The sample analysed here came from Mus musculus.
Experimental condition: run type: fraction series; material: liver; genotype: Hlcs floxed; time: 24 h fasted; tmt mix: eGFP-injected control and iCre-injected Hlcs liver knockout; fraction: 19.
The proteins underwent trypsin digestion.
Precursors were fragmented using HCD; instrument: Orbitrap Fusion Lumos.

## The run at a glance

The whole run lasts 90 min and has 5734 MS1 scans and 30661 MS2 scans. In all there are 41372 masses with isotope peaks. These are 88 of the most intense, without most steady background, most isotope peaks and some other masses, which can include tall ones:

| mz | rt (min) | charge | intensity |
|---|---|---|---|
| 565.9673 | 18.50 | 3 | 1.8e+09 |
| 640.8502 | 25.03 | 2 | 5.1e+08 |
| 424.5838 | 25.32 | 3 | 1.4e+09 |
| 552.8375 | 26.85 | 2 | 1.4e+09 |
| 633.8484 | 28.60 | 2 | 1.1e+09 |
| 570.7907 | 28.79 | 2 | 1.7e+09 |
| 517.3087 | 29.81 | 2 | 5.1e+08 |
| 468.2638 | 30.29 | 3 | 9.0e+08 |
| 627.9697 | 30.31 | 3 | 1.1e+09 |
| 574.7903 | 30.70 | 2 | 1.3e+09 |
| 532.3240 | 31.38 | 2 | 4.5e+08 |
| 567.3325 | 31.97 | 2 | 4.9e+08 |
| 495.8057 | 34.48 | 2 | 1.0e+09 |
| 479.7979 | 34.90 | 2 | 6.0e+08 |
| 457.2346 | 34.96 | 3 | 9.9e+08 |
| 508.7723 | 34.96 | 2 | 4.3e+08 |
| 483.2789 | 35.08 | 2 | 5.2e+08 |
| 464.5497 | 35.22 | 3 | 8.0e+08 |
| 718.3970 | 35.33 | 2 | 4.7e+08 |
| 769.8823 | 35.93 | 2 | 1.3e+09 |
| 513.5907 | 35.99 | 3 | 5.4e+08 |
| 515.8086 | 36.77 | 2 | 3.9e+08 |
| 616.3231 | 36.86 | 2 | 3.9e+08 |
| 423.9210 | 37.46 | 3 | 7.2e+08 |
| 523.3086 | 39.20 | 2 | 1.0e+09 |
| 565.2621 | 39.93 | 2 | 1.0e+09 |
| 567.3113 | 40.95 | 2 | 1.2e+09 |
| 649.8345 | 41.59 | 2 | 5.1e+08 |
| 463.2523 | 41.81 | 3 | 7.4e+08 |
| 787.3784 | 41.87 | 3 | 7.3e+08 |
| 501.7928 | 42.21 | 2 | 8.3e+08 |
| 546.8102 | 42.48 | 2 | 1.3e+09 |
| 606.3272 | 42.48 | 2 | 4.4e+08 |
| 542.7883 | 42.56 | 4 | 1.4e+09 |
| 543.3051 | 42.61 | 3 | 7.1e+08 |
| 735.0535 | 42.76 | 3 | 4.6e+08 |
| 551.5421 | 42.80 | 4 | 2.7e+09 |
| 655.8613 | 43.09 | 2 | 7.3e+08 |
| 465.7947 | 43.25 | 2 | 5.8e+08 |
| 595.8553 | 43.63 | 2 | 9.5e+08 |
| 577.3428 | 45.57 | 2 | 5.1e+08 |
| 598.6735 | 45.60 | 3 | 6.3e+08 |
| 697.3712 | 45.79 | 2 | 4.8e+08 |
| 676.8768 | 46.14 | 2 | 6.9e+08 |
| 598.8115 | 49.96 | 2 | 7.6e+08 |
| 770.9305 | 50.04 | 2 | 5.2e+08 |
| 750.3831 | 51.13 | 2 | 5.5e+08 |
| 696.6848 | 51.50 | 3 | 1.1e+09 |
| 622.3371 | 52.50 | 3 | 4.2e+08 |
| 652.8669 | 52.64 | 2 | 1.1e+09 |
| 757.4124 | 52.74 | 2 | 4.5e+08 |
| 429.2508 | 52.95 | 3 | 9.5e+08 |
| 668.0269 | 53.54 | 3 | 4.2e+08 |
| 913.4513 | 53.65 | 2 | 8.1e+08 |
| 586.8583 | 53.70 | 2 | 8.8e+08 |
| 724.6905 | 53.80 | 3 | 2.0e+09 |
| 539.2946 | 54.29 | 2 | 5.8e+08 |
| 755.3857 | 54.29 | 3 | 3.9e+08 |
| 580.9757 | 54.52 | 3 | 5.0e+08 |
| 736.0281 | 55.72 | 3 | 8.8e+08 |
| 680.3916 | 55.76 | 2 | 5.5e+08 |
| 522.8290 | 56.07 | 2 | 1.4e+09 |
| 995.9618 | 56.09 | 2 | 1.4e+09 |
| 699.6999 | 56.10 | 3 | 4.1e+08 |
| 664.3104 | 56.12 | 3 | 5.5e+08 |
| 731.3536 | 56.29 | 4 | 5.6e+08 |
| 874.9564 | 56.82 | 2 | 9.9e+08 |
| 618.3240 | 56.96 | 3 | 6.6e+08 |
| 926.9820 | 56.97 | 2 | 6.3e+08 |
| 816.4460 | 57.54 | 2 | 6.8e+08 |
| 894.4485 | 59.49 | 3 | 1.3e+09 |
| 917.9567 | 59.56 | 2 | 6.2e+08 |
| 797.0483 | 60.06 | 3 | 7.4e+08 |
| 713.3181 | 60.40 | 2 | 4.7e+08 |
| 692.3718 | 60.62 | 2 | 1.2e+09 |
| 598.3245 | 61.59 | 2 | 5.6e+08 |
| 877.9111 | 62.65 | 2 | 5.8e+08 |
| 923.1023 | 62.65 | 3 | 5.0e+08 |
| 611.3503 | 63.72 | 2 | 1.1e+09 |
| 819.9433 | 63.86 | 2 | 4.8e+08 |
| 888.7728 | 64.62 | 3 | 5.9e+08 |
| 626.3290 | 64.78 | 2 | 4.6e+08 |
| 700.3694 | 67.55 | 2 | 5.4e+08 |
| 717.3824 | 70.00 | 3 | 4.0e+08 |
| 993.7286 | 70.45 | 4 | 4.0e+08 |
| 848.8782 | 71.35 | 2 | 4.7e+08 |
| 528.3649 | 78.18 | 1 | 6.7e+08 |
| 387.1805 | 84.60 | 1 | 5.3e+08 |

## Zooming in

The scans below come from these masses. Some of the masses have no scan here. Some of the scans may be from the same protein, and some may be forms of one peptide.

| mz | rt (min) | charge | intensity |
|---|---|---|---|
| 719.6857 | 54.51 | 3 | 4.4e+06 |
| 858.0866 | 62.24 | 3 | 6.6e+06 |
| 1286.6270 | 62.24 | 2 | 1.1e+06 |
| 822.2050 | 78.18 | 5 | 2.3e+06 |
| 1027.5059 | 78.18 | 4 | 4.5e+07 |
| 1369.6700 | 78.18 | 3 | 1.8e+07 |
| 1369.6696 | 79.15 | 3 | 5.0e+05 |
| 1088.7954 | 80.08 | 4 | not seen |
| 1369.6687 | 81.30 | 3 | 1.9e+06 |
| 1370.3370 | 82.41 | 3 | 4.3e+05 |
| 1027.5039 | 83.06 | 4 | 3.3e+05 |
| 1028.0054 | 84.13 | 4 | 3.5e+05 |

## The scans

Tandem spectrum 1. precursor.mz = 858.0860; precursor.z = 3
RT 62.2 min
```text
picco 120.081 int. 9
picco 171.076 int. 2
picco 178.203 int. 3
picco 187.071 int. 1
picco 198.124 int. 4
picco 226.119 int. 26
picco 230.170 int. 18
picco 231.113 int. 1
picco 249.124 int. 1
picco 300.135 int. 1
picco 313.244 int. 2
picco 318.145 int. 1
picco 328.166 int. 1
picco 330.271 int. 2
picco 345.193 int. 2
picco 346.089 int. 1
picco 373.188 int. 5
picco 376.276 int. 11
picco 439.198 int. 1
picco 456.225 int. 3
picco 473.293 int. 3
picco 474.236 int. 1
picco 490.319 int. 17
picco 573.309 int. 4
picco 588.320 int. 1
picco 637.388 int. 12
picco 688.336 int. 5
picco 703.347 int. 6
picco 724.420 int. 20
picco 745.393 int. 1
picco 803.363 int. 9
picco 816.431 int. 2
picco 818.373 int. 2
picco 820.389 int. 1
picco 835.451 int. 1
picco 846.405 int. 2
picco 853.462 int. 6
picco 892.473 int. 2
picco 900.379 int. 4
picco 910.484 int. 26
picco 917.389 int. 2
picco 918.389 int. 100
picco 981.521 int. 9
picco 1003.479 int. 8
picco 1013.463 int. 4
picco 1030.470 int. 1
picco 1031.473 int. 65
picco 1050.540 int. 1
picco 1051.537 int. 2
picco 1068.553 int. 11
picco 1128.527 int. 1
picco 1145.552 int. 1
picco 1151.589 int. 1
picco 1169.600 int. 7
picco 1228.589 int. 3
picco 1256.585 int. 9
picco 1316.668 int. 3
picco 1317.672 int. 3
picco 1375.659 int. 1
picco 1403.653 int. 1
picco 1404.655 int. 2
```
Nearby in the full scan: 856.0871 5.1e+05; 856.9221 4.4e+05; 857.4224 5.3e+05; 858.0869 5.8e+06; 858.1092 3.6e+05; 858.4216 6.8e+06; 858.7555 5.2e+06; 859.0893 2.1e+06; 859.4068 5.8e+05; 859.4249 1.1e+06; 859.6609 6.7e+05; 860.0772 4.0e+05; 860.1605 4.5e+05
Sequence: (tmt)-DK(succ)DDDLPQFTSAGESFNK(tmt) [90%]
Ion assignments:
120.081: Imm-F
187.071: GE internal
198.124: PQ-CO internal
226.119: PQ internal
230.170: cleaved tag
231.113: FT-H2O internal
249.124: FT internal
346.089: DDD internal
373.188: PQF internal
376.276: y1
473.293: y2-NH3
474.236: PQFT internal
490.319: y2
573.309: b2
637.388: y3
688.336: b3
724.420: y4
803.363: b4
835.451: y5-H2O
853.462: y5
892.473: y6-H2O
900.379: b5-H2O
910.484: y6
918.389: b5
981.521: y7
1003.479: a6
1013.463: b6-H2O
1031.473: b6
1050.540: y8-H2O
1051.537: y8-H2O isotope
1068.553: y8
1128.527: b7
1151.589: y9-H2O
1169.600: y9
1228.589: a8
1256.585: b8
1316.668: y10
1317.672: y10 isotope
1375.659: a9
1403.653: b9
1404.655: b9 isotope

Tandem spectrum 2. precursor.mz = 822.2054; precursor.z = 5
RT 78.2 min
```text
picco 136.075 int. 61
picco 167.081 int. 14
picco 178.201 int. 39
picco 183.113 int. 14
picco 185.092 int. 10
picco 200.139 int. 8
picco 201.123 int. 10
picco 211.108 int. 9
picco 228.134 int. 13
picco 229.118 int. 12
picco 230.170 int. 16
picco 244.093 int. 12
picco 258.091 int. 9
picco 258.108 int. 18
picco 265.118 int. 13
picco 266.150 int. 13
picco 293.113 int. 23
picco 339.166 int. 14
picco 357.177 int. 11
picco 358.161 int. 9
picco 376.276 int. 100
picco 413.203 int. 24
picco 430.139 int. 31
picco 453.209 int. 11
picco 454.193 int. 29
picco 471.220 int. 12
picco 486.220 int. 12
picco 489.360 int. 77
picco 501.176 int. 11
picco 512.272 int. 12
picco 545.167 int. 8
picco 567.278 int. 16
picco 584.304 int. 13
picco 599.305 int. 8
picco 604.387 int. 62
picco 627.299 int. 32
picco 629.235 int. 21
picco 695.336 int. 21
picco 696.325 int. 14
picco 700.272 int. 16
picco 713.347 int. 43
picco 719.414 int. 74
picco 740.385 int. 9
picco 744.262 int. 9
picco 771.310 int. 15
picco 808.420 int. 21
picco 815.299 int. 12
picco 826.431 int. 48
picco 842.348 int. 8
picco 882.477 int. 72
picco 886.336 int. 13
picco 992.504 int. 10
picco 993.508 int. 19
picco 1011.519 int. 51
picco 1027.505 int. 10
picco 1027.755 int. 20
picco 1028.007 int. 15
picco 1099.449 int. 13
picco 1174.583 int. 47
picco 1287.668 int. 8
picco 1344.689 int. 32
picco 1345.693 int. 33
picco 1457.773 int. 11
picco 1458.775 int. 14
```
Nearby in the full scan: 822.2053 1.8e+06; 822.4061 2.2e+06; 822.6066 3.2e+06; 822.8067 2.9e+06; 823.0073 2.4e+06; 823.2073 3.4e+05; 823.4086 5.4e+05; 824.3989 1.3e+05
Sequence: QVQDLELPSVEVDPC(cam)GDAQAAAEGAVLGLYEYDDLK(tmt) [90%]
Ion assignments:
136.075: Imm-Y
167.081: PS-H2O internal
185.092: PS internal
200.139: a2
201.123: DL-CO internal
211.108: b2-NH3
228.134: b2
229.118: DL internal
230.170: cleaved tag
244.093: QD internal
258.091: PC(cam) internal
258.108: AEG internal
265.118: YE-CO internal
293.113: YE internal
339.166: b3-NH3
357.177: QDL internal
358.161: DLE internal
376.276: y1
413.203: PSVE internal
430.139: DPC(cam)G internal
453.209: b4-H2O
454.193: b4-NH3
471.220: b4
486.220: QDLE internal
489.360: y2
501.176: PC(cam)GDA internal
512.272: PSVEV internal
567.278: b5-NH3
584.304: b5
604.387: y3
627.299: PSVEVD internal
629.235: PC(cam)GDAQ internal
695.336: b6-H2O
696.325: b6-NH3
713.347: b6
719.414: y4
808.420: b7-H2O
826.431: b7
882.477: y5
992.504: b9-H2O
1011.519: y6
1027.505: precursor++++
1027.755: precursor++++ isotope
1028.007: precursor++++ 2nd isotope
1174.583: y7
1287.668: y8
1344.689: y9
1345.693: y9 isotope
1457.773: y10
1458.775: y10 isotope

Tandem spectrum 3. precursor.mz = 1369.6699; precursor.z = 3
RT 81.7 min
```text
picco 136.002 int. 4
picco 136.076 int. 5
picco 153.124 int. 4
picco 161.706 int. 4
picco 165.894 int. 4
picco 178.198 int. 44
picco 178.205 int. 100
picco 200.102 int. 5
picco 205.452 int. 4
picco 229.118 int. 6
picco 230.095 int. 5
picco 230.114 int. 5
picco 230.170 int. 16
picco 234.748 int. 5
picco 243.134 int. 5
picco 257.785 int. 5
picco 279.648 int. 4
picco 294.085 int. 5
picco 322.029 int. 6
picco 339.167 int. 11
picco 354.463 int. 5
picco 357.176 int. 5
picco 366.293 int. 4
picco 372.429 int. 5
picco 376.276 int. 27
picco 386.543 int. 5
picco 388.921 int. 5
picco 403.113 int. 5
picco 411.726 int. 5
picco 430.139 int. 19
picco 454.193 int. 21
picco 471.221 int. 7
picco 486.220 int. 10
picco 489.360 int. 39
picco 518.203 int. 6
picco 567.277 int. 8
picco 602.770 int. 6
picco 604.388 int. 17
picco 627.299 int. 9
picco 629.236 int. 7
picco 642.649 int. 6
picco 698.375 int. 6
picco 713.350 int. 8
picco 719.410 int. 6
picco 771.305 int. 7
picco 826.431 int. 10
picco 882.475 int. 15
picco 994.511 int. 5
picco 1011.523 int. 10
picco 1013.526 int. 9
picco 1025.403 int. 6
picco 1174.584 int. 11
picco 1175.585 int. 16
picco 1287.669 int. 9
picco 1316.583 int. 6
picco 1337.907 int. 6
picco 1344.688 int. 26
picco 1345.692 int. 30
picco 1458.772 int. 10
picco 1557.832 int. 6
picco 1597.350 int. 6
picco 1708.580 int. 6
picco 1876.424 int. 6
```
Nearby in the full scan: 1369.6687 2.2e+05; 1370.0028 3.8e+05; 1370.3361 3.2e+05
Same neutral mass as scan 2, in a different charge state, but 4 min later. Recurring here: that scan's y2, y3, y4, y5, y6, y7, y8 and y9.
Sequence: QVQDLELPSVEVDPC(cam)GDAQAAAEGAVLGLYEYDDLK(tmt) [90%]
Ion assignments:
136.076: Imm-Y
230.170: cleaved tag
339.167: b3-NH3
357.176: QDL internal
376.276: y1
430.139: DPC(cam)G internal
454.193: b4-NH3
471.221: b4
486.220: QDLE internal
489.360: y2
567.277: b5-NH3
604.388: y3
627.299: PSVEVD internal
629.236: PC(cam)GDAQ internal
713.350: b6
719.410: y4
826.431: b7
882.475: y5
1011.523: y6
1174.584: y7
1175.585: y7 isotope
1287.669: y8
1344.688: y9
1345.692: y9 isotope
1876.424: y33++

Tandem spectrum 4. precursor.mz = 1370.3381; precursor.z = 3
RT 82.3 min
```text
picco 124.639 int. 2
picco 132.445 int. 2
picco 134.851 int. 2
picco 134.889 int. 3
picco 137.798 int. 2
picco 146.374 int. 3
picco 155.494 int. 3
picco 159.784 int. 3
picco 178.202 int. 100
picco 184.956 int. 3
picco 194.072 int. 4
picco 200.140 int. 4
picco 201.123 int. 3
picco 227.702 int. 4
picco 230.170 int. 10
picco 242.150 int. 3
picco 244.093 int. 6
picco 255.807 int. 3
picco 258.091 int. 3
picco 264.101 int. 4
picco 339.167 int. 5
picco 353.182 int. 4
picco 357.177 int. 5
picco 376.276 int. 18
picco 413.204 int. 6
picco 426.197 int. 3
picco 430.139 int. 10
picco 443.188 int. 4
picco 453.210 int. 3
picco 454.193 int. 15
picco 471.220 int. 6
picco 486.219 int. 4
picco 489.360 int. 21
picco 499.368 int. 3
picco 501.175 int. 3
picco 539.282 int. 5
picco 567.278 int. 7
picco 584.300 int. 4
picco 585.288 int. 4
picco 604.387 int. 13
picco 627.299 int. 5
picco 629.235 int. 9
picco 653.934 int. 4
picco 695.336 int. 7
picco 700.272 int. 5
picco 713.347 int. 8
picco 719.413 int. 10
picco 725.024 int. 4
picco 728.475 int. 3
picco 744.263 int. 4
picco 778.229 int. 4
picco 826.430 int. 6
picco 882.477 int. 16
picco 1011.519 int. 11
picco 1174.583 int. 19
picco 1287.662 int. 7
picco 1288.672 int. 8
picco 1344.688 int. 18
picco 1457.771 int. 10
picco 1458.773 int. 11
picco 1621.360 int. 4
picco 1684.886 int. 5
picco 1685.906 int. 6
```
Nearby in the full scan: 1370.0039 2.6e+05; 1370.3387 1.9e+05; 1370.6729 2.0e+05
Relative to scan 2, the neutral mass is about 2.00 Da heavier. Recurring here: that scan's y3, y4, y5, y6, y7, y8, y9 and y10.
Sequence: (tmt)-QDLELPSVEVDPC(cam)GDAQAAAEGAVLGLYEYDDLK(tmt) [90%]
Ion assignments:
230.170: cleaved tag
244.093: GDA internal
357.177: EGAV internal
376.276: y1
413.204: PSVE internal
430.139: DPC(cam)G internal
489.360: y2
501.175: PC(cam)GDA internal
604.387: y3
627.299: PSVEVD internal
629.235: PC(cam)GDAQ internal
719.413: y4
882.477: y5
1011.519: y6
1174.583: y7
1287.662: y8
1288.672: y8 isotope
1344.688: y9
1457.771: y10
1458.773: y10 isotope
1684.886: y13

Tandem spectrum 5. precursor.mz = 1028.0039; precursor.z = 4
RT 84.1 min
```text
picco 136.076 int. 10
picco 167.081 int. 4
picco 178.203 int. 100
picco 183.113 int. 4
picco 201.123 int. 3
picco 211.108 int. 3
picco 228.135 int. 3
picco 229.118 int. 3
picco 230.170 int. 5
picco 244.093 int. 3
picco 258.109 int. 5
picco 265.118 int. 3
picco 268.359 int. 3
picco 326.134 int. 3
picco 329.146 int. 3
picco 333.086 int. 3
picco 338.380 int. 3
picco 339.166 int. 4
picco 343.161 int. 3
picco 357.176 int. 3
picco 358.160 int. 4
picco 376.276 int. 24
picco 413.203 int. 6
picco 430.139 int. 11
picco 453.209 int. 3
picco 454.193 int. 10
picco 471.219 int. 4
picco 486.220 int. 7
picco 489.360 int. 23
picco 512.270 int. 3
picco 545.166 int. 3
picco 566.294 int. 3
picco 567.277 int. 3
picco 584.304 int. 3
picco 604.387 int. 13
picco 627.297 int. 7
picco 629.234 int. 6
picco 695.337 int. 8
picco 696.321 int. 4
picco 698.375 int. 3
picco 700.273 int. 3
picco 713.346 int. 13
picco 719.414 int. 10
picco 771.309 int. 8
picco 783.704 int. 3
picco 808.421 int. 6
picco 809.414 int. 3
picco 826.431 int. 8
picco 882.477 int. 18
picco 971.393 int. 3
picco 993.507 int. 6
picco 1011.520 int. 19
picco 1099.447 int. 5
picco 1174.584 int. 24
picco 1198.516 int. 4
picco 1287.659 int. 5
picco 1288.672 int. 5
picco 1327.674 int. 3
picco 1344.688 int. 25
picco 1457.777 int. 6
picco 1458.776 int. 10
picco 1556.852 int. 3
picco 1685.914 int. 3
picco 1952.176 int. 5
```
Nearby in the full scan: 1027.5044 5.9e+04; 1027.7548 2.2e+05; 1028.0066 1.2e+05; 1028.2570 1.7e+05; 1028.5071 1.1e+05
Same neutral mass as scan 4, in a different charge state, but 2 min later. Shared peaks include that scan's y3, y4, y5, y6, y7, y8, y9 and y10.
Sequence: (tmt)-QDLELPSVEVDPC(cam)GDAQAAAEGAVLGLYEYDDLK(tmt) [90%]
Ion assignments:
136.076: Imm-Y
228.135: GAV internal
230.170: cleaved tag
244.093: GDA internal
258.109: AEG internal
329.146: AAEG internal
333.086: C(cam)GD internal
343.161: AAAE internal
357.176: EGAV internal
358.160: DLE internal
376.276: y1
413.203: PSVE internal
430.139: DPC(cam)G internal
489.360: y2
512.270: PSVEV internal
604.387: y3
627.297: PSVEVD internal
629.234: PC(cam)GDAQ internal
719.414: y4
882.477: y5
993.507: y6-H2O
1011.520: y6
1174.584: y7
1287.659: y8
1288.672: y8 isotope
1327.674: y9-NH3
1344.688: y9
1457.777: y10
1458.776: y10 isotope
1556.852: y11

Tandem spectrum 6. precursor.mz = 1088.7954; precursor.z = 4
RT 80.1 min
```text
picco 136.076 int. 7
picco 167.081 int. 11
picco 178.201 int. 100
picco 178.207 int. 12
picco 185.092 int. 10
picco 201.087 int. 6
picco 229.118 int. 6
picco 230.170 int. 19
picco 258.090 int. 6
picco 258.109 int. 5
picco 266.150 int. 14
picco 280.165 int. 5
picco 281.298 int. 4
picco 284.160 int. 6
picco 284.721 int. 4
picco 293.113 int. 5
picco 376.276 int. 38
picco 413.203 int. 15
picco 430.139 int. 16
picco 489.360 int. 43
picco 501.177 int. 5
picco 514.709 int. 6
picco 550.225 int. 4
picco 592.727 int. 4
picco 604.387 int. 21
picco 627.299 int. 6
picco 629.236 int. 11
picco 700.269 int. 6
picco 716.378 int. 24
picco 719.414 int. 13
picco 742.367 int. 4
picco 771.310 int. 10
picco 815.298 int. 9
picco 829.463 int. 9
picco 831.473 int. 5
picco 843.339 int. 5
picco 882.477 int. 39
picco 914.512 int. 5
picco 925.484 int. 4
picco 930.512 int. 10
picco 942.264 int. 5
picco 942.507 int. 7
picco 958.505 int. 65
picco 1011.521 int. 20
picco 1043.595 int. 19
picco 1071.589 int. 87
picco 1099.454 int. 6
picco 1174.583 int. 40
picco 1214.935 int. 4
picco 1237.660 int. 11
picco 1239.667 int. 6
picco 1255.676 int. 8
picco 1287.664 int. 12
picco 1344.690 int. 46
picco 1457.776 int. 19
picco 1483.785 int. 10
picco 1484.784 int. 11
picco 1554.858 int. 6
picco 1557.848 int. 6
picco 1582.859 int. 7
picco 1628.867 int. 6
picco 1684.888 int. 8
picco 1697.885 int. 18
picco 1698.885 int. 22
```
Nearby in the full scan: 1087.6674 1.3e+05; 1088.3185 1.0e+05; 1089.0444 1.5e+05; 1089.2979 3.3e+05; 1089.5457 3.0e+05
Sequence: not identified

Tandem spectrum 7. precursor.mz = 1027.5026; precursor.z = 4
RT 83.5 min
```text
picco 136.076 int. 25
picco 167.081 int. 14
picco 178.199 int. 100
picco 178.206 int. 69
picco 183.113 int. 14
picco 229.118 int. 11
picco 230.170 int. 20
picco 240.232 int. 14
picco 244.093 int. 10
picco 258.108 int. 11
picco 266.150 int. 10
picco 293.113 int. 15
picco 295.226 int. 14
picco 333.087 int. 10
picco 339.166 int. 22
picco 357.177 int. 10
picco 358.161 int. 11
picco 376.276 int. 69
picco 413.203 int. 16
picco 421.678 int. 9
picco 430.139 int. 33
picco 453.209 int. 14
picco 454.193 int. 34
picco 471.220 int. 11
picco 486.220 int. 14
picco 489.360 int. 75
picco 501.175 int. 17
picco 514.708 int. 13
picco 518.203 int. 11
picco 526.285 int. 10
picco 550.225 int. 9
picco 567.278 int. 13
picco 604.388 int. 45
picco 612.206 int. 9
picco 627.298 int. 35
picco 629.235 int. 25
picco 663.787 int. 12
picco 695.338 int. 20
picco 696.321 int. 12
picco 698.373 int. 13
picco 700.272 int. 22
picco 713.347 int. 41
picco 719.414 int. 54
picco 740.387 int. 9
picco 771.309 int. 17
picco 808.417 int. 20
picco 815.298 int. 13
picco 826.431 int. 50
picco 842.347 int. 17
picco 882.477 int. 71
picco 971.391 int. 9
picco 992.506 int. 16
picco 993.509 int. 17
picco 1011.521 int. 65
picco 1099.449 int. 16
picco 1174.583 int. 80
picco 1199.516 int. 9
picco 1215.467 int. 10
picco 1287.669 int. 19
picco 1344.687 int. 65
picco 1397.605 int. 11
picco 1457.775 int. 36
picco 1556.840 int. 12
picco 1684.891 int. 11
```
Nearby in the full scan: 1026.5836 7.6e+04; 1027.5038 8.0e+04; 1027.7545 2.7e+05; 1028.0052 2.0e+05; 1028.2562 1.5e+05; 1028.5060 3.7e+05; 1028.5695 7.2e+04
The same neutral mass as scan 3, at another charge, but 2 min later. The peaks in common include scan 3's y2, y3, y4, y5, y6, y7, y8 and y9.
Sequence: QVQDLELPSVEVDPC(cam)GDAQAAAEGAVLGLYEYDDLK(tmt) [90%]
Ion assignments:
136.076: Imm-Y
229.118: DL internal
230.170: cleaved tag
244.093: QD internal
258.108: AEG internal
293.113: YE internal
333.087: C(cam)GD internal
339.166: b3-NH3
357.177: QDL internal
358.161: DLE internal
376.276: y1
413.203: PSVE internal
430.139: DPC(cam)G internal
453.209: b4-H2O
454.193: b4-NH3
471.220: b4
486.220: QDLE internal
489.360: y2
501.175: PC(cam)GDA internal
567.278: b5-NH3
604.388: y3
627.298: PSVEVD internal
629.235: PC(cam)GDAQ internal
695.338: b6-H2O
696.321: b6-NH3
713.347: b6
719.414: y4
808.417: b7-H2O
826.431: b7
882.477: y5
992.506: b9-H2O
993.509: y6-H2O
1011.521: y6
1174.583: y7
1287.669: y8
1344.687: y9
1457.775: y10
1556.840: y11
1684.891: y13

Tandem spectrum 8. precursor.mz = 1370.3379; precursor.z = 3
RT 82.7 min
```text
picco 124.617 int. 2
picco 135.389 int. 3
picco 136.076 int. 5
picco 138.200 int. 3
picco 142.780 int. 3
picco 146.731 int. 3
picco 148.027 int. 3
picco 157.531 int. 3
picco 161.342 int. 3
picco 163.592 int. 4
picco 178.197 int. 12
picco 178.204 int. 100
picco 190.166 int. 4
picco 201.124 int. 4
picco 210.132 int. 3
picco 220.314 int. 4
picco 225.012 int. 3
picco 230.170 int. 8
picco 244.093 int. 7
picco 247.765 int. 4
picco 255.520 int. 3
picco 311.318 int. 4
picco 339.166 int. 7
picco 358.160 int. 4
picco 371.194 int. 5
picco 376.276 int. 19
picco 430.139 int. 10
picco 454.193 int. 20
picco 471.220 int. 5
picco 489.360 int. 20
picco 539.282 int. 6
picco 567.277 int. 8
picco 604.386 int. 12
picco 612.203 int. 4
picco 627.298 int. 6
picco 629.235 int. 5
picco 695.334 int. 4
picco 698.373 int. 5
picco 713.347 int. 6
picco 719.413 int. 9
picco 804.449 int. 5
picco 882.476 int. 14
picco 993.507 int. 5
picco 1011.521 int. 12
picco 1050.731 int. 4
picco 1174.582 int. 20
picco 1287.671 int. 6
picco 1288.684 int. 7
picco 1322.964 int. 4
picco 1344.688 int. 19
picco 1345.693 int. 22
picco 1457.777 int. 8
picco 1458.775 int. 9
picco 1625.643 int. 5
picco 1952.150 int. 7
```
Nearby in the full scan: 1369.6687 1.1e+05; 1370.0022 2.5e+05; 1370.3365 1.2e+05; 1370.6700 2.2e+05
The same precursor as scan 4 and at about the same time. Shared peaks include that scan's y3, y4, y5, y6, y7, y8, y9 and y10.
Sequence: (tmt)-QDLELPSVEVDPC(cam)GDAQAAAEGAVLGLYEYDDLK(tmt) [90%]
Ion assignments:
136.076: Imm-Y
230.170: cleaved tag
244.093: GDA internal
358.160: DLE internal
376.276: y1
430.139: DPC(cam)G internal
489.360: y2
604.386: y3
627.298: PSVEVD internal
629.235: PC(cam)GDAQ internal
719.413: y4
882.476: y5
993.507: y6-H2O
1011.521: y6
1174.582: y7
1287.671: y8
1288.684: y8 isotope
1344.688: y9
1345.693: y9 isotope
1457.777: y10
1458.775: y10 isotope

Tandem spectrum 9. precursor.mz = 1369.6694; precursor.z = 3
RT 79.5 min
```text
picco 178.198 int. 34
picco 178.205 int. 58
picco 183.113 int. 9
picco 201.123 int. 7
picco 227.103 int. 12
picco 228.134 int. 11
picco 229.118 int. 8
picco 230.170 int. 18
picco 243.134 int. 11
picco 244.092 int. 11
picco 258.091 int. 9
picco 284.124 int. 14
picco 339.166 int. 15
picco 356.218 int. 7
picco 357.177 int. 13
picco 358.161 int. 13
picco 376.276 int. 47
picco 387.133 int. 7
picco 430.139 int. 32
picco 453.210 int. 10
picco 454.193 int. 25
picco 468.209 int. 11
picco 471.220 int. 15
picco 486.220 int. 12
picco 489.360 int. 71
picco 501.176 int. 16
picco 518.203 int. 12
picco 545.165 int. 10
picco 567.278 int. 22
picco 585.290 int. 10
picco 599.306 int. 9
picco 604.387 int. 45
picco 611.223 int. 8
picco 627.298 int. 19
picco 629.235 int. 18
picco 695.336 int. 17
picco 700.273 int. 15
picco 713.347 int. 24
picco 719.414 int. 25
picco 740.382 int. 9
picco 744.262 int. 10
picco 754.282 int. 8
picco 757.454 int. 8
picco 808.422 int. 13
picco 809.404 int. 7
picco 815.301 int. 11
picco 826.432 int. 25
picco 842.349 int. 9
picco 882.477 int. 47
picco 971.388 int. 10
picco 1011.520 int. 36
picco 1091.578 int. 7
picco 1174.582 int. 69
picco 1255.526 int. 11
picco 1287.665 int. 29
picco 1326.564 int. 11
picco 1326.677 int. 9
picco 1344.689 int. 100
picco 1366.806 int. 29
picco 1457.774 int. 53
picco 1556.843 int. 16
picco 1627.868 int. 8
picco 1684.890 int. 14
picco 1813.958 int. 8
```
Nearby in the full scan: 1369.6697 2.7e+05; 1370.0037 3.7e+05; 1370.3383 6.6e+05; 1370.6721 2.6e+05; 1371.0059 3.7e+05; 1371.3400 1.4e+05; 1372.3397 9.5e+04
The same precursor as scan 3, but 2 min earlier. Shared peaks include scan 3's y2, y3, y4, y5, y6, y7, y8 and y9.
Sequence: QVQDLELPSVEVDPC(cam)GDAQAAAEGAVLGLYEYDDLK(tmt) [99%]
Ion assignments:
201.123: DL-CO internal
228.134: b2
229.118: DL internal
230.170: cleaved tag
243.134: LE internal
244.092: QD internal
258.091: PC(cam) internal
339.166: b3-NH3
356.218: LEL internal
357.177: QDL internal
358.161: DLE internal
376.276: y1
430.139: DPC(cam)G internal
453.210: b4-H2O
454.193: b4-NH3
471.220: b4
486.220: QDLE internal
489.360: y2
501.176: PC(cam)GDA internal
567.278: b5-NH3
604.387: y3
627.298: PSVEVD internal
629.235: PC(cam)GDAQ internal
695.336: b6-H2O
713.347: b6
719.414: y4
808.422: b7-H2O
809.404: b7-NH3
826.432: b7
882.477: y5
1011.520: y6
1091.578: b10-H2O
1174.582: y7
1287.665: y8
1326.677: y9-H2O
1344.689: y9
1457.774: y10
1556.843: y11
1627.868: y12
1684.890: y13
1813.958: y14

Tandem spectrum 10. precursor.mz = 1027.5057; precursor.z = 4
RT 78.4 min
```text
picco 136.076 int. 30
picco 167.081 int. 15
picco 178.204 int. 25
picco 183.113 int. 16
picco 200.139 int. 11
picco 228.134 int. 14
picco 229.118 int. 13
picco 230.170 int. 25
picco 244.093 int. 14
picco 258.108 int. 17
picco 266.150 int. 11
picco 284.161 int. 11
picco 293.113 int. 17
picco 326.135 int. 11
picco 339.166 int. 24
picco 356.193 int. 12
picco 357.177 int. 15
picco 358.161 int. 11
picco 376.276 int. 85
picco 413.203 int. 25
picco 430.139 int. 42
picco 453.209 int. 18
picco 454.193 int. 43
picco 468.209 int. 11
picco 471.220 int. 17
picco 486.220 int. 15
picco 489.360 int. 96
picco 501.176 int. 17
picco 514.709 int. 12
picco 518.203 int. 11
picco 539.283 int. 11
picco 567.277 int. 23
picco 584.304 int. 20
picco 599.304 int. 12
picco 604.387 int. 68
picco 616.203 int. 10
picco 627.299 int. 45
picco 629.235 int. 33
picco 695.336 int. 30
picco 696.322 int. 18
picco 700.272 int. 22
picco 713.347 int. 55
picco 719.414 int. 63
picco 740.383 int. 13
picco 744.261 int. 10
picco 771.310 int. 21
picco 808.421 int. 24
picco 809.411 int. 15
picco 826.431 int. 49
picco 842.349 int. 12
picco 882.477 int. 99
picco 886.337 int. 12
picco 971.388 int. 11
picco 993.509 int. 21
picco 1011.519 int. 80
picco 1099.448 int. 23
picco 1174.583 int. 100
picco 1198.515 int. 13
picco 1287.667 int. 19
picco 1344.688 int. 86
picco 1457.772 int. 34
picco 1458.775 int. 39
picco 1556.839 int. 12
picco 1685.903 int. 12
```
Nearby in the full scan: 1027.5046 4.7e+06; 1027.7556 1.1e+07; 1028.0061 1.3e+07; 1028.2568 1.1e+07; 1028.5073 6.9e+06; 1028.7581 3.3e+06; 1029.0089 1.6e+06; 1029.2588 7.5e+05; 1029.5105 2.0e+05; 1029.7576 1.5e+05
The same neutral mass as scan 2, at another charge and at about the same time. Recurring here: that scan's y3, y4, y5, y6, y7, y8, y9 and y10.
Sequence: QVQDLELPSVEVDPC(cam)GDAQAAAEGAVLGLYEYDDLK(tmt) [90%]
Ion assignments:
136.076: Imm-Y
200.139: a2
228.134: b2
229.118: DL internal
230.170: cleaved tag
244.093: QD internal
258.108: AEG internal
266.150: PSV-H2O internal
284.161: PSV internal
293.113: YE internal
339.166: b3-NH3
356.193: b3
357.177: QDL internal
358.161: DLE internal
376.276: y1
413.203: PSVE internal
430.139: DPC(cam)G internal
453.209: b4-H2O
454.193: b4-NH3
471.220: b4
486.220: QDLE internal
489.360: y2
501.176: PC(cam)GDA internal
567.277: b5-NH3
584.304: b5
604.387: y3
627.299: PSVEVD internal
629.235: PC(cam)GDAQ internal
695.336: b6-H2O
696.322: b6-NH3
713.347: b6
719.414: y4
808.421: b7-H2O
809.411: b7-NH3
826.431: b7
882.477: y5
993.509: y6-H2O
1011.519: y6
1174.583: y7
1287.667: y8
1344.688: y9
1457.772: y10
1458.775: y10 isotope
1556.839: y11

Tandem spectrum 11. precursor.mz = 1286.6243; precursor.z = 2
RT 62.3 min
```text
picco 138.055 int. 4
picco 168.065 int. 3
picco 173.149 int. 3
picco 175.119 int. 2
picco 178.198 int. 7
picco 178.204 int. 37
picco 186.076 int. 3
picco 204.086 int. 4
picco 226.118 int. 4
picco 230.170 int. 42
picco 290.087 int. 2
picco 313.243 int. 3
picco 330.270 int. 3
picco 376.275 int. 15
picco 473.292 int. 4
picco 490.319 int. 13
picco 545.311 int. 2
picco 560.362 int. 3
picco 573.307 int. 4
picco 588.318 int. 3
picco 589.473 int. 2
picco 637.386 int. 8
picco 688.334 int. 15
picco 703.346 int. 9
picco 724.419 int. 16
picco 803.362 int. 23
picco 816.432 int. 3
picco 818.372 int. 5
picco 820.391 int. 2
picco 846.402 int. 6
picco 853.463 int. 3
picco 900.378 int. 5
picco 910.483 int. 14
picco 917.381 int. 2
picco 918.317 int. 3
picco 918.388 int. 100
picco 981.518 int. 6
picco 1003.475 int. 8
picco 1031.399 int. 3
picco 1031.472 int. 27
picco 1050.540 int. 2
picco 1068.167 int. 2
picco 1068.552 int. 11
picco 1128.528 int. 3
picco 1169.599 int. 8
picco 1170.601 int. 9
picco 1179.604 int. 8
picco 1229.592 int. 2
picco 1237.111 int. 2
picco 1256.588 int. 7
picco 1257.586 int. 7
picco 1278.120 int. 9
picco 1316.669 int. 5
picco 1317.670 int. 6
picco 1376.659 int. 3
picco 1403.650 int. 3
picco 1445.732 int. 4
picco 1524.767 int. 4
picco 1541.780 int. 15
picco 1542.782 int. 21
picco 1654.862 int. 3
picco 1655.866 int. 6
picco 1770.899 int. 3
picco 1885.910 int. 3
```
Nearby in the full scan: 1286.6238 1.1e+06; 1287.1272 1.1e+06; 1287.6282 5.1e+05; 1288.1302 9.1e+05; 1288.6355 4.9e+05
Same neutral mass as scan 1, at another charge and at about the same time. Shared peaks include scan 1's y3, y4, y5, y6, y7, y8, y9 and y10.
Sequence: (tmt)-DK(succ)DDDLPQFTSAGESFNK(tmt) [90%]
Ion assignments:
226.118: PQ internal
230.170: cleaved tag
376.275: y1
473.292: y2-NH3
490.319: y2
545.311: a2
573.307: b2
637.386: y3
688.334: b3
724.419: y4
803.362: b4
853.463: y5
900.378: b5-H2O
910.483: y6
918.388: b5
981.518: y7
1003.475: a6
1031.472: b6
1050.540: y8-H2O
1068.552: y8
1128.528: b7
1169.599: y9
1170.601: y9 isotope
1256.588: b8
1257.586: b8 isotope
1278.120: precursor-NH3++
1316.669: y10
1317.670: y10 isotope
1403.650: b9
1541.780: y12
1542.782: y12 isotope
1654.862: y13

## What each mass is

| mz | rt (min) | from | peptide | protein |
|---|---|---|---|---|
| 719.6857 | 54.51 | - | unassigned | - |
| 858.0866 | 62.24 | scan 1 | (tmt)-DK(succ)DDDLPQFTSAGESFNK(tmt) | Lap3 |
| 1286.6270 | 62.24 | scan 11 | (tmt)-DK(succ)DDDLPQFTSAGESFNK(tmt) | Lap3 |
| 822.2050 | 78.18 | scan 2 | QVQDLELPSVEVDPC(cam)GDAQAAAEGAVLGLYEYDDLK(tmt) | Lap3 |
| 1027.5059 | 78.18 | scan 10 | QVQDLELPSVEVDPC(cam)GDAQAAAEGAVLGLYEYDDLK(tmt) | Lap3 |
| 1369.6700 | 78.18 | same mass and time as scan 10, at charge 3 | QVQDLELPSVEVDPC(cam)GDAQAAAEGAVLGLYEYDDLK(tmt) | Lap3 |
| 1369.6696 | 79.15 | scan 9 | QVQDLELPSVEVDPC(cam)GDAQAAAEGAVLGLYEYDDLK(tmt) | Lap3 |
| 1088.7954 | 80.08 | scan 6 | unassigned | - |
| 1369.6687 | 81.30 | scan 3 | QVQDLELPSVEVDPC(cam)GDAQAAAEGAVLGLYEYDDLK(tmt) | Lap3 |
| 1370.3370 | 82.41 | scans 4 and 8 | (tmt)-QDLELPSVEVDPC(cam)GDAQAAAEGAVLGLYEYDDLK(tmt) | Lap3 |
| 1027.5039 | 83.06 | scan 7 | QVQDLELPSVEVDPC(cam)GDAQAAAEGAVLGLYEYDDLK(tmt) | Lap3 |
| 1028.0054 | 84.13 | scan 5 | (tmt)-QDLELPSVEVDPC(cam)GDAQAAAEGAVLGLYEYDDLK(tmt) | Lap3 |

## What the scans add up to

- Scans 1, 2, 3, 4, 5, 7, 8, 9, 10 and 11: 3 peptides of Cytosol aminopeptidase (Lap3, Q9CPY7). These scans cover residues 44-61 and 131-166 of its 519 residues.